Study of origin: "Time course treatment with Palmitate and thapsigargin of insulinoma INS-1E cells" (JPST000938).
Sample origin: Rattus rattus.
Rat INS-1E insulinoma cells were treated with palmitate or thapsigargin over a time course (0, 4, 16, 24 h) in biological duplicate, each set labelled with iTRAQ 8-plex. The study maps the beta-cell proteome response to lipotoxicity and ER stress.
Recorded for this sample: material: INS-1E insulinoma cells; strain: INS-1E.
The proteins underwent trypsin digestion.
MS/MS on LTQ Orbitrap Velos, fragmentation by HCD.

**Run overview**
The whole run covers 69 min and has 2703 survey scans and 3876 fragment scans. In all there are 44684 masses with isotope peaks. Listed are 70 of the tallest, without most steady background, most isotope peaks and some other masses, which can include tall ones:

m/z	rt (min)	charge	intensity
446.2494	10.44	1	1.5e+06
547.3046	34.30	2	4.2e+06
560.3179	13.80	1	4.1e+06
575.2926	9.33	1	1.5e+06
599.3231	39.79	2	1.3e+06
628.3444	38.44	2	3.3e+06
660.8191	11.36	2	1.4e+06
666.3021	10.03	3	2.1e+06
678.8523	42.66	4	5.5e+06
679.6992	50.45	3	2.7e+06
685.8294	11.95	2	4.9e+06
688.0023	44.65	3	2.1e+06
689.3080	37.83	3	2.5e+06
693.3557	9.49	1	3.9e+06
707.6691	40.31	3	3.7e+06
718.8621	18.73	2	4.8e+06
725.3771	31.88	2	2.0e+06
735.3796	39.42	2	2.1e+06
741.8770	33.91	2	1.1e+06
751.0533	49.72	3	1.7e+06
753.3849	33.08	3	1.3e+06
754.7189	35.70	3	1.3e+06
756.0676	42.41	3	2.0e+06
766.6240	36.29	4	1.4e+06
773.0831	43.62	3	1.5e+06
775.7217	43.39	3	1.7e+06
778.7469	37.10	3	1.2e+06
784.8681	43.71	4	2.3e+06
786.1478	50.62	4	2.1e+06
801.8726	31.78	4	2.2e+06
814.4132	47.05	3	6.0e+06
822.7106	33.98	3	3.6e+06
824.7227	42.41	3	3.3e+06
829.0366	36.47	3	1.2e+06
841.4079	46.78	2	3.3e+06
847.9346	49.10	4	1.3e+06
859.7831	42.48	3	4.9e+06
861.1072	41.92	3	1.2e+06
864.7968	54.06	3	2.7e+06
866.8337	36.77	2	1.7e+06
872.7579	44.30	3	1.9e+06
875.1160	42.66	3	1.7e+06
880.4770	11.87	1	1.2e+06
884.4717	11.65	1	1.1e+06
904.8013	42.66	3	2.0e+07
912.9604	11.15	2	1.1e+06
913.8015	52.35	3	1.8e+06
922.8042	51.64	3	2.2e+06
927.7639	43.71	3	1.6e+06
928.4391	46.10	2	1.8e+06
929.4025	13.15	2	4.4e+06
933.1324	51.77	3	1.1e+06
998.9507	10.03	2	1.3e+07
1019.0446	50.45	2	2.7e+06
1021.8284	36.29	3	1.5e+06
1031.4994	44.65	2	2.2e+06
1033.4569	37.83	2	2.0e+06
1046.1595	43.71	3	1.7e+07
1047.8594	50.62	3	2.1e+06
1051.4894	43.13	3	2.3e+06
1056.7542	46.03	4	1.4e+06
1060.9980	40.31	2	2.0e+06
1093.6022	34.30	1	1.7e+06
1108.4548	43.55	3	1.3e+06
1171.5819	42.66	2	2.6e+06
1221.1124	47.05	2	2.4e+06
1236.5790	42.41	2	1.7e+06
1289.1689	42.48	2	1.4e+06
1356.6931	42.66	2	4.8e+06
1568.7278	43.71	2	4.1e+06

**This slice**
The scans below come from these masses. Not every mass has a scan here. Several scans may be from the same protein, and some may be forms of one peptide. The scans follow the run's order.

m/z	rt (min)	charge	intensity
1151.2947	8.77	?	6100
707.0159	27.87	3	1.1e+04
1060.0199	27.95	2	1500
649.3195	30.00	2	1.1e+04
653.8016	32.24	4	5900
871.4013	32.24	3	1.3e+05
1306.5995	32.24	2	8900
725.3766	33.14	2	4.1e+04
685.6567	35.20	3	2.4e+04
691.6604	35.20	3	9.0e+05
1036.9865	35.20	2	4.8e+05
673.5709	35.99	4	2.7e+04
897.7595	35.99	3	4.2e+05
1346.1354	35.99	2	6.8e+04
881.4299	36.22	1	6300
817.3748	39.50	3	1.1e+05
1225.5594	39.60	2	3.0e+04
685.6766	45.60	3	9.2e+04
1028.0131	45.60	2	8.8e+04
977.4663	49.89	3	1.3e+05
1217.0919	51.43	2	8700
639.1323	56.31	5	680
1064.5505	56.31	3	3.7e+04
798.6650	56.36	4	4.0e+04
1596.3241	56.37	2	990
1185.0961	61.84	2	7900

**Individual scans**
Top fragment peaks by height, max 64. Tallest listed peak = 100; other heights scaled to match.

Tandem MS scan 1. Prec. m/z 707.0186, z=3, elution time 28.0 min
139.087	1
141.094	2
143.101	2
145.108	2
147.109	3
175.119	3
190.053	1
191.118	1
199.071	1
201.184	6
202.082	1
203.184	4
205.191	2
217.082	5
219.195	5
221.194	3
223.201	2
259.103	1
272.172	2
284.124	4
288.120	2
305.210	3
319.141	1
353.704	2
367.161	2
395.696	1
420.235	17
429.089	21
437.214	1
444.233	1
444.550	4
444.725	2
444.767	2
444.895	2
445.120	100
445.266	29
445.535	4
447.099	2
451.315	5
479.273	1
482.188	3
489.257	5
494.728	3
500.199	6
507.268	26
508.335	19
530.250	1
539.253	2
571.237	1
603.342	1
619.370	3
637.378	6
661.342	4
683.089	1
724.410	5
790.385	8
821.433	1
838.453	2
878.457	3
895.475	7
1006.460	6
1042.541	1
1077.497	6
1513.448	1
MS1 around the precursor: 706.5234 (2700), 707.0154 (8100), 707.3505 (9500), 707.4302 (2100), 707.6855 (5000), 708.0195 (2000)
Labelled peaks:
259.10,internal GNS
284.12,internal PGE
288.12,internal GET
305.21,cleaved tag
319.14,internal FGN
353.70,y4-H2O++
420.24,b1+
451.32,y1+
479.27,a2+
489.26,b2-H2O+
500.20,internal PGETD
507.27,b2+
508.34,y2+
571.24,internal PGETDA
619.37,y3-H2O+
637.38,y3+
661.34,b4+
724.41,y4+
790.39,b5+
821.43,y5-NH3+
838.45,y5+
895.48,y6+
1006.46,b7+
1042.54,y7+
1077.50,b8+
Hits:
  [iTRAQ8plex]-DSPGETDAFGNSEGK[iTRAQ8plex]	secure, 99%
Protein: Glutaminase kidney isoform, mitochondrial (Gls, P13264, Rattus norvegicus)

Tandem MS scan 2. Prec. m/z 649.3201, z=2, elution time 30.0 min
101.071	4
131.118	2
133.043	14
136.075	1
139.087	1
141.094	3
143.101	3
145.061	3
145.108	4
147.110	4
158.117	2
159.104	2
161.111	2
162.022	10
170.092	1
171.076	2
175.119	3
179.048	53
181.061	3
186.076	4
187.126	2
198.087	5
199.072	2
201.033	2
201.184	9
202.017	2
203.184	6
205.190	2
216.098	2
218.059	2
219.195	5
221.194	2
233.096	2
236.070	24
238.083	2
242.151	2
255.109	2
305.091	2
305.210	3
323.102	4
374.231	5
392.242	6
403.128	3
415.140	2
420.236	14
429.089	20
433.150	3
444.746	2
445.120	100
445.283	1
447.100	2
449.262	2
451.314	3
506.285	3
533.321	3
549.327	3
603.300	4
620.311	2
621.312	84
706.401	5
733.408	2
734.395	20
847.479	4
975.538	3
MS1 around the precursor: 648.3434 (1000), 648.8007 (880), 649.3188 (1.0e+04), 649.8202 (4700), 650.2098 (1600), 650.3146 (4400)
Labelled peaks:
101.07,Imm-Q
133.04,Imm-C(cam)
145.06,internal SG
179.05,y1+
198.09,internal QS-H2O
216.10,internal QS
218.06,y2-H2O+
236.07,y2+
242.15,internal LQ
305.09,y3-H2O+
305.21,cleaved tag
323.10,y3+
392.24,b1+
433.15,y4-H2O+
449.26,b2+
506.29,b3+
603.30,b4-H2O+
621.31,b4+
706.40,a5+
734.40,b5+
847.48,b6+
975.54,b7+
Hits:
  [iTRAQ8plex]-SGGDILQSGC[Carbamidomethyl]	secure, 99%
Protein: Thioredoxin reductase 1, cytoplasmic (Txnrd1, O89049, Rattus norvegicus)

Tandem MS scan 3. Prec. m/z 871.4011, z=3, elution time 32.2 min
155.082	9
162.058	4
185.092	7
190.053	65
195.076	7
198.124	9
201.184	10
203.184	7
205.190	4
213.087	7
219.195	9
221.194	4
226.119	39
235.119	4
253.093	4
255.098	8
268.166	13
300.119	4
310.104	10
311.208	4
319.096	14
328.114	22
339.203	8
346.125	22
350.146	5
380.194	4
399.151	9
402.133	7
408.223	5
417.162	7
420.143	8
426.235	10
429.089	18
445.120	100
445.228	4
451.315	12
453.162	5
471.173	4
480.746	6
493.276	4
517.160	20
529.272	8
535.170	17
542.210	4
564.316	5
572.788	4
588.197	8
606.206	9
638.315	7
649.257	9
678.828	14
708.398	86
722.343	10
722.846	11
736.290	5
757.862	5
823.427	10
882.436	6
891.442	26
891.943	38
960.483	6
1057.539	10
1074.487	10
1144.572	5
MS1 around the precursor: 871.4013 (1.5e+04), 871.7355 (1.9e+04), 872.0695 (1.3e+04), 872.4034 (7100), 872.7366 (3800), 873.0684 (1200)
Labelled peaks:
155.08,internal PG
162.06,a1+
185.09,internal SP
190.05,b1+
198.12,internal PQ-CO
213.09,internal PD
226.12,internal PQ
235.12,internal PH
253.09,internal HD
255.10,b2-CH4SO+
268.17,internal PGL
300.12,internal SPD
319.10,b2+
328.11,internal ETD-H2O
339.20,internal PGLA
346.13,internal ETD
350.15,internal PHD
380.19,internal PQPG
402.13,b3-H2O+
417.16,internal ETDA
420.14,b3+
426.24,internal PGLAS
451.32,y1+
471.17,b4-CH4SO+
480.75,y5++
493.28,internal PQPGL
517.16,b4-H2O+
529.27,y6++
535.17,b4+
542.21,b5-CH4SO+
564.32,internal PQPGLA
572.79,y7++
588.20,b5-H2O+
606.21,b5+
649.26,internal PDSPHD
678.83,y9++
708.40,y3+
722.34,y10++
722.85,y10++ M+1
757.86,y11++
823.43,y4+
882.44,y14-H2O++
891.44,y14++
891.94,y14++ M+1
960.48,y5+
1057.54,y6+
1144.57,y7+
Hits:
  [Acetyl]-M[Oxidation]ETDAPQPGLASPDSPHDPC[Carbamidomethyl]K[iTRAQ8plex]	secure, 99%
Protein: RNA-binding protein Musashi homolog 1 (Msi1, Q8K3P4, Rattus norvegicus)

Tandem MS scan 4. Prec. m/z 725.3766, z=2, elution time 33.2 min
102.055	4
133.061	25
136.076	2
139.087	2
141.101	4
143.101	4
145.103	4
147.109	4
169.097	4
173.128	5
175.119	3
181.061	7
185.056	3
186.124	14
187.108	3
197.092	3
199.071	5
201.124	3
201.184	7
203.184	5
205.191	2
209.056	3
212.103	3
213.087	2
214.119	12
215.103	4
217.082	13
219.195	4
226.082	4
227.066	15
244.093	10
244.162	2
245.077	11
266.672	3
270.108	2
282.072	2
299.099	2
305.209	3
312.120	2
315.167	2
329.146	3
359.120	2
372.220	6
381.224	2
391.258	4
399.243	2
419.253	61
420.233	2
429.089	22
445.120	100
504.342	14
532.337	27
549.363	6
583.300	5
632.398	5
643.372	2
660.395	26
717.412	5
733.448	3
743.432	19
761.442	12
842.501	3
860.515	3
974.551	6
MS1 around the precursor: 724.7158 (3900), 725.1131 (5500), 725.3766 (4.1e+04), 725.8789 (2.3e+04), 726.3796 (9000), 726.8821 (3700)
Labelled peaks:
102.06,Imm-E
133.06,y1+
173.13,internal TV-CO
186.12,internal VN-CO
187.11,internal VD-CO
201.12,internal TV
214.12,internal VN
215.10,internal VD
244.09,y2-H2O+
245.08,y2-NH3+
305.21,cleaved tag
315.17,internal TVN
329.15,internal NVD
359.12,y3-H2O+
391.26,a1+
419.25,b1+
504.34,a2+
532.34,b2+
632.40,a3+
643.37,b3-NH3+
660.40,b3+
733.45,a4+
743.43,b4-H2O+
761.44,b4+
842.50,b5-H2O+
860.52,b5+
974.55,b6+
Hits:
  [iTRAQ8plex]-NLQTVNVDEN	secure, 99%
Protein: Large ribosomal subunit protein eL31 (Rpl31, P62902, Rattus norvegicus)

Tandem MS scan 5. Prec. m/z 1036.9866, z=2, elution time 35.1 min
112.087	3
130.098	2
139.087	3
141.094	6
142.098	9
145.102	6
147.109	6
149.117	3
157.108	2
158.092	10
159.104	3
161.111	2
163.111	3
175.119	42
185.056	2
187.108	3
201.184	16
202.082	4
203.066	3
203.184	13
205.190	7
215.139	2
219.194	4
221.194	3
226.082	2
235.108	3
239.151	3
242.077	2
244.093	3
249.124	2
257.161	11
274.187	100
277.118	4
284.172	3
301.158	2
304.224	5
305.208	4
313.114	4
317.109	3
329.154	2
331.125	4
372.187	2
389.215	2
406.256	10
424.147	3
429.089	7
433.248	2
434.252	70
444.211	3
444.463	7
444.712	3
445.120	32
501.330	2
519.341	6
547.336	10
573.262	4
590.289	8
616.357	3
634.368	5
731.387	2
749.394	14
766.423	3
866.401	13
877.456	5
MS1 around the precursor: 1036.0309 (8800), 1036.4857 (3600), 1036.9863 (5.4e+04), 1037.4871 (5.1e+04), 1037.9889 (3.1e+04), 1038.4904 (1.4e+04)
Labelled peaks:
112.09,Imm-R-NH3
157.11,y1-H2O+
158.09,y1-NH3+
175.12,y1+
185.06,internal SD-H2O
202.08,internal NS
203.07,internal SD
244.09,internal DQ
249.12,internal FE-CO
257.16,y2-NH3+
274.19,y2+
277.12,internal FE
305.21,cleaved tag
313.11,internal SDQ-H2O
317.11,internal NSD
331.13,internal SDQ
372.19,y3-NH3+
389.22,y3+
406.26,a1+
434.25,b1+
444.21,internal LSDQ
519.34,a2+
547.34,b2+
573.26,y5-NH3+
590.29,y5+
616.36,b3-H2O+
634.37,b3+
731.39,b4-H2O+
749.39,b4+
866.40,y7+
877.46,b5+
Hits:
  [iTRAQ8plex]-ELSDQAGSDFENSDVR	secure, 99%
Protein: Heat shock protein family A (Hsp70) member 12A (Hspa12a, A0ABK0L380, Rattus norvegicus)

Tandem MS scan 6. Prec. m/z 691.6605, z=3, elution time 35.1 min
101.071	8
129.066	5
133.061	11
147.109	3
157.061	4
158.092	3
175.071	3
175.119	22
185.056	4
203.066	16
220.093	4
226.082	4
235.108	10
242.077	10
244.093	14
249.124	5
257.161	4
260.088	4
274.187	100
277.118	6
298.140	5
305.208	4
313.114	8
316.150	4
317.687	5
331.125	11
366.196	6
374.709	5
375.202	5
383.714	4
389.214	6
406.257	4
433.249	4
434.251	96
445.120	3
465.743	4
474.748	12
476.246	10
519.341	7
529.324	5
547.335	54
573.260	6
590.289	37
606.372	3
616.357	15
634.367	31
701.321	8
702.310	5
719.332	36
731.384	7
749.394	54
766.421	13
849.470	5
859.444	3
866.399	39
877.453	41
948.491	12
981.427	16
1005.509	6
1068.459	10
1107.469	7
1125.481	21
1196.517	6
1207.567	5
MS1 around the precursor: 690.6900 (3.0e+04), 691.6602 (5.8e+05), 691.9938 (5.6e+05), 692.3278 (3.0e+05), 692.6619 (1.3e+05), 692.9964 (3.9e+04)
Same neutral mass as scan 5, in a different charge state and at about the same time. Recurring here: that scan's b3+, b4+, b5+, y1+, y2+, y3+, y5+ and y7+.
Labelled peaks:
101.07,Imm-Q
129.07,internal AG
158.09,y1-NH3+
175.07,internal SD-CO
175.12,y1+
185.06,internal SD-H2O
203.07,internal SD
242.08,internal GSD-H2O
244.09,internal DQ
249.12,internal FE-CO
257.16,y2-NH3+
260.09,internal GSD
274.19,y2+
277.12,internal FE
298.14,internal LSD-H2O
305.21,cleaved tag
313.11,internal SDQ-H2O
316.15,internal LSD
331.13,internal SDQ
389.21,y3+
406.26,a1+
434.25,b1+
476.25,y4+
519.34,a2+
529.32,b2-H2O+
547.34,b2+
573.26,y5-NH3+
590.29,y5+
606.37,a3+
616.36,b3-H2O+
634.37,b3+
701.32,y6-H2O+
702.31,y6-NH3+
719.33,y6+
731.38,b4-H2O+
749.39,b4+
849.47,a5+
859.44,b5-H2O+
866.40,y7+
877.45,b5+
948.49,b6+
981.43,y8+
1005.51,b7+
1068.46,y9+
1107.47,y10-H2O+
1125.48,y10+
1196.52,y11+
1207.57,b9+
Hits:
  [iTRAQ8plex]-ELSDQAGSDFENSDVR	secure, 99%
Protein: Heat shock protein family A (Hsp70) member 12A (Hspa12a, A0ABK0L380, Rattus norvegicus)

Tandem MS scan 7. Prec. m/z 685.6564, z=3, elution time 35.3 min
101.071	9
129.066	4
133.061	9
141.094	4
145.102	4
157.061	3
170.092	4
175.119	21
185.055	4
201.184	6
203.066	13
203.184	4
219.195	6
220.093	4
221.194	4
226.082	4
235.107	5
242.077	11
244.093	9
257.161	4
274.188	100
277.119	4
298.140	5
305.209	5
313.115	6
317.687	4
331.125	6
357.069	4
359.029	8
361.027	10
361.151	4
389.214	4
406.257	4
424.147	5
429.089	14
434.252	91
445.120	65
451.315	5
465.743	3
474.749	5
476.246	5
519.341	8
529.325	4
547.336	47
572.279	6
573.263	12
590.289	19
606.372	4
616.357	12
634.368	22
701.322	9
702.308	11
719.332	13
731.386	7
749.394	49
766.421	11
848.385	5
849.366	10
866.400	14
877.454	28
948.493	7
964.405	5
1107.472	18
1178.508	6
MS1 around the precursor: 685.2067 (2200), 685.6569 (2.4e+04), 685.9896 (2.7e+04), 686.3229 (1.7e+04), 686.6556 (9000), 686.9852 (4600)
Against scan 5, the neutral mass is about 18.01 Da lighter. Shared peaks include that scan's b3+, b4+, b5+, y1+, y2+, y3+, y5+ and y7+.
Labelled peaks:
101.07,Imm-Q
129.07,internal AG
157.06,internal S[Dehydrated]D-CO
175.12,y1+
185.06,internal S[Dehydrated]D
203.07,internal SD
242.08,internal GS[Dehydrated]D
244.09,internal DQ
257.16,y2-NH3+
274.19,y2+
277.12,internal FE
305.21,cleaved tag
313.12,internal AGS[Dehydrated]D
331.13,internal SDQ
389.21,y3+
406.26,a1+
434.25,b1+
476.25,y4+
519.34,a2+
529.33,b2-H2O+
547.34,b2+
572.28,y5-H2O+
573.26,y5-NH3+
590.29,y5+
606.37,a3+
616.36,b3-H2O+
634.37,b3+
701.32,y6-H2O+
702.31,y6-NH3+
719.33,y6+
731.39,b4-H2O+
749.39,b4+
848.39,y7-H2O+
849.37,y7-NH3+
866.40,y7+
877.45,b5+
948.49,b6+
964.41,y8-NH3+
1107.47,y10+
1178.51,y11+
Hits:
  [iTRAQ8plex]-ELSDQAGS[Dehydrated]DFENSDVR	favoured, 65%
  [iTRAQ8plex]-ELSDQAGSD[Dehydrated]FENSDVR	outside chance, 20%
Positional isomers that this scan does not fully resolve.
Protein: Heat shock protein family A (Hsp70) member 12A (Hspa12a, A0ABK0L380, Rattus norvegicus)

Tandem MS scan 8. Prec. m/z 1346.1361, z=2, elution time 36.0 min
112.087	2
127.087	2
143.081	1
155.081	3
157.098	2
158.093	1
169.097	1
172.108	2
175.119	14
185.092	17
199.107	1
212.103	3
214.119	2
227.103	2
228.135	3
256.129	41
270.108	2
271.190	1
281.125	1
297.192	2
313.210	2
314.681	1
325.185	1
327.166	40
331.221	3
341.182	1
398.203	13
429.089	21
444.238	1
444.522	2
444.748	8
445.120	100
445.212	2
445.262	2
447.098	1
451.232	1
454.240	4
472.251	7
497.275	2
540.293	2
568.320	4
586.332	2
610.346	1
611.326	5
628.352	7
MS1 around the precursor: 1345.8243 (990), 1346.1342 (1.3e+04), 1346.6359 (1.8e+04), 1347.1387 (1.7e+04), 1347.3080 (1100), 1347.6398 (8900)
Labelled peaks:
112.09,Imm-R-NH3
127.09,internal GP-CO
143.08,internal AA
155.08,internal GP
157.10,a2+
158.09,y1-NH3+
169.10,internal AP
175.12,y1+
185.09,b2+
199.11,internal PE-CO
212.10,internal GPG
214.12,internal AAA
227.10,internal PE
228.14,a3+
256.13,b3+
270.11,internal PGD
313.21,y2-H2O+
325.19,internal AVGP
327.17,b4+
331.22,y2+
398.20,b5+
454.24,internal APER
497.28,b6+
540.29,y4-NH3+
610.35,y5-H2O+
611.33,y5-NH3+
628.35,y5+
Hits:
  [Acetyl]-AAAAAVGPGLGSGPGDSPEGSEADAPERR	probable, 90%
Protein: Vacuolar protein sorting-associated protein 51 homolog (Vps51, A6HZC7, Rattus norvegicus)

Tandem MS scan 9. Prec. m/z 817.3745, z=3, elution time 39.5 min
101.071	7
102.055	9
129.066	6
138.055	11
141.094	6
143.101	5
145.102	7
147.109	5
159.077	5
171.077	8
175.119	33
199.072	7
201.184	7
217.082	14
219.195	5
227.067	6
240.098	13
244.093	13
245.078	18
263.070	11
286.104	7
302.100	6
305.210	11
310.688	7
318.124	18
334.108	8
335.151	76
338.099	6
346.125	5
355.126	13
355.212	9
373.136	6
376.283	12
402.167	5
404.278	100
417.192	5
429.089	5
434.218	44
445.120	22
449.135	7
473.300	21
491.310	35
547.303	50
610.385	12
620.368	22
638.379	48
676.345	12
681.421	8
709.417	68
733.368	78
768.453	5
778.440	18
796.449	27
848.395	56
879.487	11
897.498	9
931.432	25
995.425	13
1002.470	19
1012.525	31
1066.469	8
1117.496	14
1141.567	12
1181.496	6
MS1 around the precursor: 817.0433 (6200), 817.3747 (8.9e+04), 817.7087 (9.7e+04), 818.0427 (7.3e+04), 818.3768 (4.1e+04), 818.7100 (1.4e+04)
Labelled peaks:
101.07,Imm-Q
102.06,Imm-E
159.08,internal AS
175.12,y1+
199.07,internal TD-H2O
217.08,internal TD
227.07,internal DE-H2O
244.09,internal QD
245.08,internal DE
263.07,internal M[Oxidation]D
302.10,internal DGE
305.21,cleaved tag
318.12,y2-NH3+
334.11,internal DAM[Oxidation]
335.15,y2+
346.13,internal TDE
355.13,internal DEQ-H2O
373.14,internal DEQ
376.28,a1+
404.28,b1+
417.19,y3-NH3+
434.22,y3+
449.14,internal DAM[Oxidation]D
473.30,b2-H2O+
491.31,b2+
547.30,y4+
610.39,a3+
620.37,b3-H2O+
638.38,b3+
676.35,y5+
681.42,a4+
709.42,b4+
733.37,y6+
768.45,a5+
778.44,b5-H2O+
796.45,b5+
848.40,y7+
879.49,b6-H2O+
897.50,b6+
931.43,y8-CH4SO+
995.43,y8+
1002.47,y9-CH4SO+
1012.53,b7+
1066.47,y9+
1117.50,y10-CH4SO+
1141.57,b8+
1181.50,y10+
Hits:
  [iTRAQ8plex]-VSFASTDEQDAM[Oxidation]DGELVC[Carbamidomethyl]R	secure, 99%
Protein: Exportin 7 (Xpo7, F1LQM9, Rattus norvegicus)

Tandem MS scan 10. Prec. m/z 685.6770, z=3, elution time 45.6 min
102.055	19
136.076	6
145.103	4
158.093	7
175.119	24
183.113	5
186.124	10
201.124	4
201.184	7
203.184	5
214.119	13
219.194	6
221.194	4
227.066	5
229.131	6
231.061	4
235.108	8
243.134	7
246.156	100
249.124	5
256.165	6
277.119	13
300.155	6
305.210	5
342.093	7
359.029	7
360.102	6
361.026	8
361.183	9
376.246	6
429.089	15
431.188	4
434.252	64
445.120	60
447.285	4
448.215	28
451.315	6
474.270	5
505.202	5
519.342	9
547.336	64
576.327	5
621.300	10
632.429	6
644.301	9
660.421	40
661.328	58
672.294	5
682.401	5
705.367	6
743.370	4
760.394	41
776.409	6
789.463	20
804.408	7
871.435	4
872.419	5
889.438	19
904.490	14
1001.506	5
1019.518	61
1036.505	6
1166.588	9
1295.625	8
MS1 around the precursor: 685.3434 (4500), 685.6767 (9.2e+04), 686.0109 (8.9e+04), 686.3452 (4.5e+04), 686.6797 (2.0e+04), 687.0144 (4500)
Labelled peaks:
102.06,Imm-E
158.09,y1-NH3+
175.12,y1+
186.12,internal VN-CO
214.12,internal VN
229.13,y2-NH3+
231.06,internal DD
243.13,internal LE
246.16,y2+
249.12,internal FE-CO
277.12,internal FE
305.21,cleaved tag
342.09,internal EDD-H2O
360.10,internal EDD
361.18,y3+
431.19,y4-NH3+
434.25,b1+
448.22,y4+
519.34,a2+
547.34,b2+
632.43,a3+
644.30,y6-NH3+
660.42,b3+
661.33,y6+
743.37,y7-NH3+
760.39,y7+
789.46,b4+
889.44,y8+
904.49,b5+
1001.51,b6-H2O+
1019.52,b6+
1036.51,y9+
1166.59,b7+
1295.63,b8+
Hits:
  [iTRAQ8plex]-ELLEDDFEVNVSDAR	secure, 99%
Protein: ESF1 homolog (Esf1, Q76MT4, Rattus norvegicus)

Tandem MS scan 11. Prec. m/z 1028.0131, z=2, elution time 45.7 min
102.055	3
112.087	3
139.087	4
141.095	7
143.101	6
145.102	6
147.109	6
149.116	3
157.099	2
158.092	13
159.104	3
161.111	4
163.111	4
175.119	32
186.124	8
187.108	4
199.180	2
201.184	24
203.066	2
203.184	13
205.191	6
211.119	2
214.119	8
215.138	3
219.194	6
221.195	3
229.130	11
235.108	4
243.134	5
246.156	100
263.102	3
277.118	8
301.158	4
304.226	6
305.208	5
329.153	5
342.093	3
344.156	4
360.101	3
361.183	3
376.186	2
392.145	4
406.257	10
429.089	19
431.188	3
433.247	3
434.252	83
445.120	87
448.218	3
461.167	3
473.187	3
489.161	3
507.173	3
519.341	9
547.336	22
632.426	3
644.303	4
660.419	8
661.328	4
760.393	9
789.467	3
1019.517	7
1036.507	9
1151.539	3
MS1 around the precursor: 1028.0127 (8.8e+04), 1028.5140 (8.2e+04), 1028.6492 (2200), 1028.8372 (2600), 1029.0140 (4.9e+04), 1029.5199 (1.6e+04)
The same neutral mass as scan 10, at another charge and at about the same time. Recurring here: that scan's b6+, y1+, y2+, y3+, y4+, y6+, y7+ and y9+.
Labelled peaks:
102.06,Imm-E
112.09,Imm-R-NH3
158.09,y1-NH3+
175.12,y1+
186.12,internal VN-CO
187.11,internal VS
203.07,internal SD
214.12,internal VN
215.14,internal LE-CO
229.13,y2-NH3+
235.11,internal DF-CO
243.13,internal LE
246.16,y2+
263.10,internal DF
277.12,internal FE
305.21,cleaved tag
342.09,internal EDD-H2O
344.16,y3-NH3+
360.10,internal EDD
361.18,y3+
376.19,internal FEV
392.15,internal DFE
406.26,a1+
431.19,y4-NH3+
434.25,b1+
448.22,y4+
473.19,internal LEDD
507.17,internal EDDF
519.34,a2+
547.34,b2+
632.43,a3+
644.30,y6-NH3+
660.42,b3+
661.33,y6+
760.39,y7+
789.47,b4+
1019.52,b6+
1036.51,y9+
1151.54,y10+
Hits:
  [iTRAQ8plex]-ELLEDDFEVNVSDAR	secure, 99%
Protein: ESF1 homolog (Esf1, Q76MT4, Rattus norvegicus)

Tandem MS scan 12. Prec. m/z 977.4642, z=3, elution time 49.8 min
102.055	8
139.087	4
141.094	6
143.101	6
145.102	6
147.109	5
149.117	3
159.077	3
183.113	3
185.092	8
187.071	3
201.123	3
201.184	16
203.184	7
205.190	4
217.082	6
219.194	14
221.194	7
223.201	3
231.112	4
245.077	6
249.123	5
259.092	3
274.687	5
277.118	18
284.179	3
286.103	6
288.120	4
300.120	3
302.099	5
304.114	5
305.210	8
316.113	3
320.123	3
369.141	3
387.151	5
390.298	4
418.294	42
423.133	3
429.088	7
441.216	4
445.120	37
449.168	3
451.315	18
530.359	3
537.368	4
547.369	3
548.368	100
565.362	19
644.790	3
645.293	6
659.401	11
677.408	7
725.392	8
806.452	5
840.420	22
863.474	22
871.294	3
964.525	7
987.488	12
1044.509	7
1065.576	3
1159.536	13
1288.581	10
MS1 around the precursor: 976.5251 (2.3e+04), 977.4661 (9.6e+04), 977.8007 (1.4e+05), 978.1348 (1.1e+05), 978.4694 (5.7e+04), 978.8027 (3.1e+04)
Labelled peaks:
102.06,Imm-E
159.08,internal TG
187.07,internal GE
217.08,internal DT
245.08,internal DE
249.12,internal EF-CO
259.09,internal EE
274.69,y2++
277.12,internal EF
286.10,internal SDT-H2O
288.12,internal TGE
302.10,internal GDE
304.11,internal SDT
305.21,cleaved tag
316.11,internal GEE
320.12,internal DFG
390.30,a1+
418.29,b1+
423.13,internal FC[Carbamidomethyl]D
449.17,internal FGDE
451.32,y1+
530.36,y2-H2O+
537.37,a2+
548.37,y2+
565.36,b2+
659.40,y3-H2O+
677.41,y3+
725.39,b3+
806.45,y4+
840.42,b4+
863.47,y5+
964.53,y6+
987.49,b5+
1044.51,b6+
1065.58,y7+
1159.54,b7+
1288.58,b8+
Hits:
  [iTRAQ8plex]-LFC[Carbamidomethyl]DFGDEFEVSDTTGEEPK[iTRAQ8plex]	secure, 99%
Protein: Ubiquitin-like modifier activating enzyme 6 (Uba6, A0ABK0LTY5, Rattus norvegicus)

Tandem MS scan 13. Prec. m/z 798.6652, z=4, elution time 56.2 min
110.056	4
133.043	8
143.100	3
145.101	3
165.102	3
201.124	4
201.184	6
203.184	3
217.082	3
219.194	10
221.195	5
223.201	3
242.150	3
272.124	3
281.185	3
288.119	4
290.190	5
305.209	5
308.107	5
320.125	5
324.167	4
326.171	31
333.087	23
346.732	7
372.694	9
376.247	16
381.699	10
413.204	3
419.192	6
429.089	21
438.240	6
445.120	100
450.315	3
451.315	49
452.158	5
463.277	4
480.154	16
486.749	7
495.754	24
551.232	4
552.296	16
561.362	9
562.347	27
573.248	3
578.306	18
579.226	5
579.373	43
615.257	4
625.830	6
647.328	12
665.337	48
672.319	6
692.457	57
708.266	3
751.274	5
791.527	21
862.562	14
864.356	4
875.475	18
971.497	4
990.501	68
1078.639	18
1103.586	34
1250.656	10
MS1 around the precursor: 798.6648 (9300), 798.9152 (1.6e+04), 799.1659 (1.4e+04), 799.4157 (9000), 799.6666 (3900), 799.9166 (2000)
Labelled peaks:
133.04,Imm-C(cam)
201.12,internal IS
217.08,internal SE
242.15,internal IQ
272.12,internal VGD
288.12,internal SEA
290.19,y2++
305.21,cleaved tag
308.11,internal FC[Carbamidomethyl]
320.13,internal GDF
326.17,internal PID
333.09,internal C[Carbamidomethyl]GD
346.73,y3++
376.25,b1+
413.20,internal DSPI
419.19,internal GDFV
451.32,y1+
463.28,b2+
480.15,internal FC[Carbamidomethyl]GD
561.36,y2-H2O+
562.35,y2-NH3+
578.31,b3+
579.37,y2+
647.33,b4-H2O+
665.34,b4+
692.46,y3+
791.53,y4+
862.56,y5+
875.48,b6+
971.50,y15++
990.50,b7+
1078.64,y7+
1103.59,b8+
1250.66,b9+
Hits:
  [iTRAQ8plex]-ASDSPIDLFC[Carbamidomethyl]GDFVGDISEAVIQK[iTRAQ8plex]	secure, 99%
Protein: Guanine deaminase (Gda, Q9WTT6, Rattus norvegicus)

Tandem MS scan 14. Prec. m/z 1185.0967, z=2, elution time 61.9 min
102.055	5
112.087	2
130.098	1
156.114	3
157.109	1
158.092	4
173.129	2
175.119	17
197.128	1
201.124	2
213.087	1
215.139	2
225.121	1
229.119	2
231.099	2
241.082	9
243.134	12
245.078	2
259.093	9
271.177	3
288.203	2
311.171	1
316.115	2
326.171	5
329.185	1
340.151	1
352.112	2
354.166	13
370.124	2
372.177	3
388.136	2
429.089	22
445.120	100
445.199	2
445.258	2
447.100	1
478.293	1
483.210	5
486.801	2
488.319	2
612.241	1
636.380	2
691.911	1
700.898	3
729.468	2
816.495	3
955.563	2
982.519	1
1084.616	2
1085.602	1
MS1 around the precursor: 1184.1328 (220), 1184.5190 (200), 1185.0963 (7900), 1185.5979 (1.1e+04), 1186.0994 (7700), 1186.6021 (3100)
Labelled peaks: -
Hits: unassigned

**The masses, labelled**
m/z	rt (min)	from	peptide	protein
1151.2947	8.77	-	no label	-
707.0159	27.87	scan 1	[iTRAQ8plex]-DSPGETDAFGNSEGK[iTRAQ8plex]	Gls
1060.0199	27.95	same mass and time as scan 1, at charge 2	[iTRAQ8plex]-DSPGETDAFGNSEGK[iTRAQ8plex]	Gls
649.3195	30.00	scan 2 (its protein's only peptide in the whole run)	[iTRAQ8plex]-SGGDILQSGC[Carbamidomethyl]	Txnrd1 (rests on one peptide)
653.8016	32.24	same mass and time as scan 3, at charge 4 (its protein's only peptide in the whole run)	[Acetyl]-M[Oxidation]ETDAPQPGLASPDSPHDPC[Carbamidomethyl]K[iTRAQ8plex]	Msi1 (rests on one peptide)
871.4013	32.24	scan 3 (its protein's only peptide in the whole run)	[Acetyl]-M[Oxidation]ETDAPQPGLASPDSPHDPC[Carbamidomethyl]K[iTRAQ8plex]	Msi1 (rests on one peptide)
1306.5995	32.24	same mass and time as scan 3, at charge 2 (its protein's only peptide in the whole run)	[Acetyl]-M[Oxidation]ETDAPQPGLASPDSPHDPC[Carbamidomethyl]K[iTRAQ8plex]	Msi1 (rests on one peptide)
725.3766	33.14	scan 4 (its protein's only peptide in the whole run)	[iTRAQ8plex]-NLQTVNVDEN	Rpl31 (rests on one peptide)
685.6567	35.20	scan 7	[iTRAQ8plex]-ELSDQAGS[Dehydrated]DFENSDVR (site uncertain)	Hspa12a
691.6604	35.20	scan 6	[iTRAQ8plex]-ELSDQAGSDFENSDVR	Hspa12a
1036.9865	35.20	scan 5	[iTRAQ8plex]-ELSDQAGSDFENSDVR	Hspa12a
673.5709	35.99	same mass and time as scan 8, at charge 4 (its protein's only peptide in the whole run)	[Acetyl]-AAAAAVGPGLGSGPGDSPEGSEADAPERR	Vps51 (rests on one peptide)
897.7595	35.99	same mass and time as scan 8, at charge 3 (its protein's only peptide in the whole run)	[Acetyl]-AAAAAVGPGLGSGPGDSPEGSEADAPERR	Vps51 (rests on one peptide)
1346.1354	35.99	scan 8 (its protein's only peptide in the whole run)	[Acetyl]-AAAAAVGPGLGSGPGDSPEGSEADAPERR	Vps51 (rests on one peptide)
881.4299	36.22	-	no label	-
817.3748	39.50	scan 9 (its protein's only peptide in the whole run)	[iTRAQ8plex]-VSFASTDEQDAM[Oxidation]DGELVC[Carbamidomethyl]R	Xpo7 (rests on one peptide)
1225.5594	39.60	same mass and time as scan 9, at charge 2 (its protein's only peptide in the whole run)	[iTRAQ8plex]-VSFASTDEQDAM[Oxidation]DGELVC[Carbamidomethyl]R	Xpo7 (rests on one peptide)
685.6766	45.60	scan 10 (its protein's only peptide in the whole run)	[iTRAQ8plex]-ELLEDDFEVNVSDAR	Esf1 (rests on one peptide)
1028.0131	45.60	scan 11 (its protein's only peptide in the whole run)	[iTRAQ8plex]-ELLEDDFEVNVSDAR	Esf1 (rests on one peptide)
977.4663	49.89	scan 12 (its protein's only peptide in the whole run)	[iTRAQ8plex]-LFC[Carbamidomethyl]DFGDEFEVSDTTGEEPK[iTRAQ8plex]	Uba6 (rests on one peptide)
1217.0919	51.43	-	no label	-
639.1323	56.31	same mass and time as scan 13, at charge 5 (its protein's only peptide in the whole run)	[iTRAQ8plex]-ASDSPIDLFC[Carbamidomethyl]GDFVGDISEAVIQK[iTRAQ8plex]	Gda (rests on one peptide)
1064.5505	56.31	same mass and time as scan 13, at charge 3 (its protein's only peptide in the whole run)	[iTRAQ8plex]-ASDSPIDLFC[Carbamidomethyl]GDFVGDISEAVIQK[iTRAQ8plex]	Gda (rests on one peptide)
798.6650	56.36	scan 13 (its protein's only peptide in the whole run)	[iTRAQ8plex]-ASDSPIDLFC[Carbamidomethyl]GDFVGDISEAVIQK[iTRAQ8plex]	Gda (rests on one peptide)
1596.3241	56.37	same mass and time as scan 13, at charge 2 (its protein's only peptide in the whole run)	[iTRAQ8plex]-ASDSPIDLFC[Carbamidomethyl]GDFVGDISEAVIQK[iTRAQ8plex]	Gda (rests on one peptide)
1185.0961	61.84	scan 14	no label	-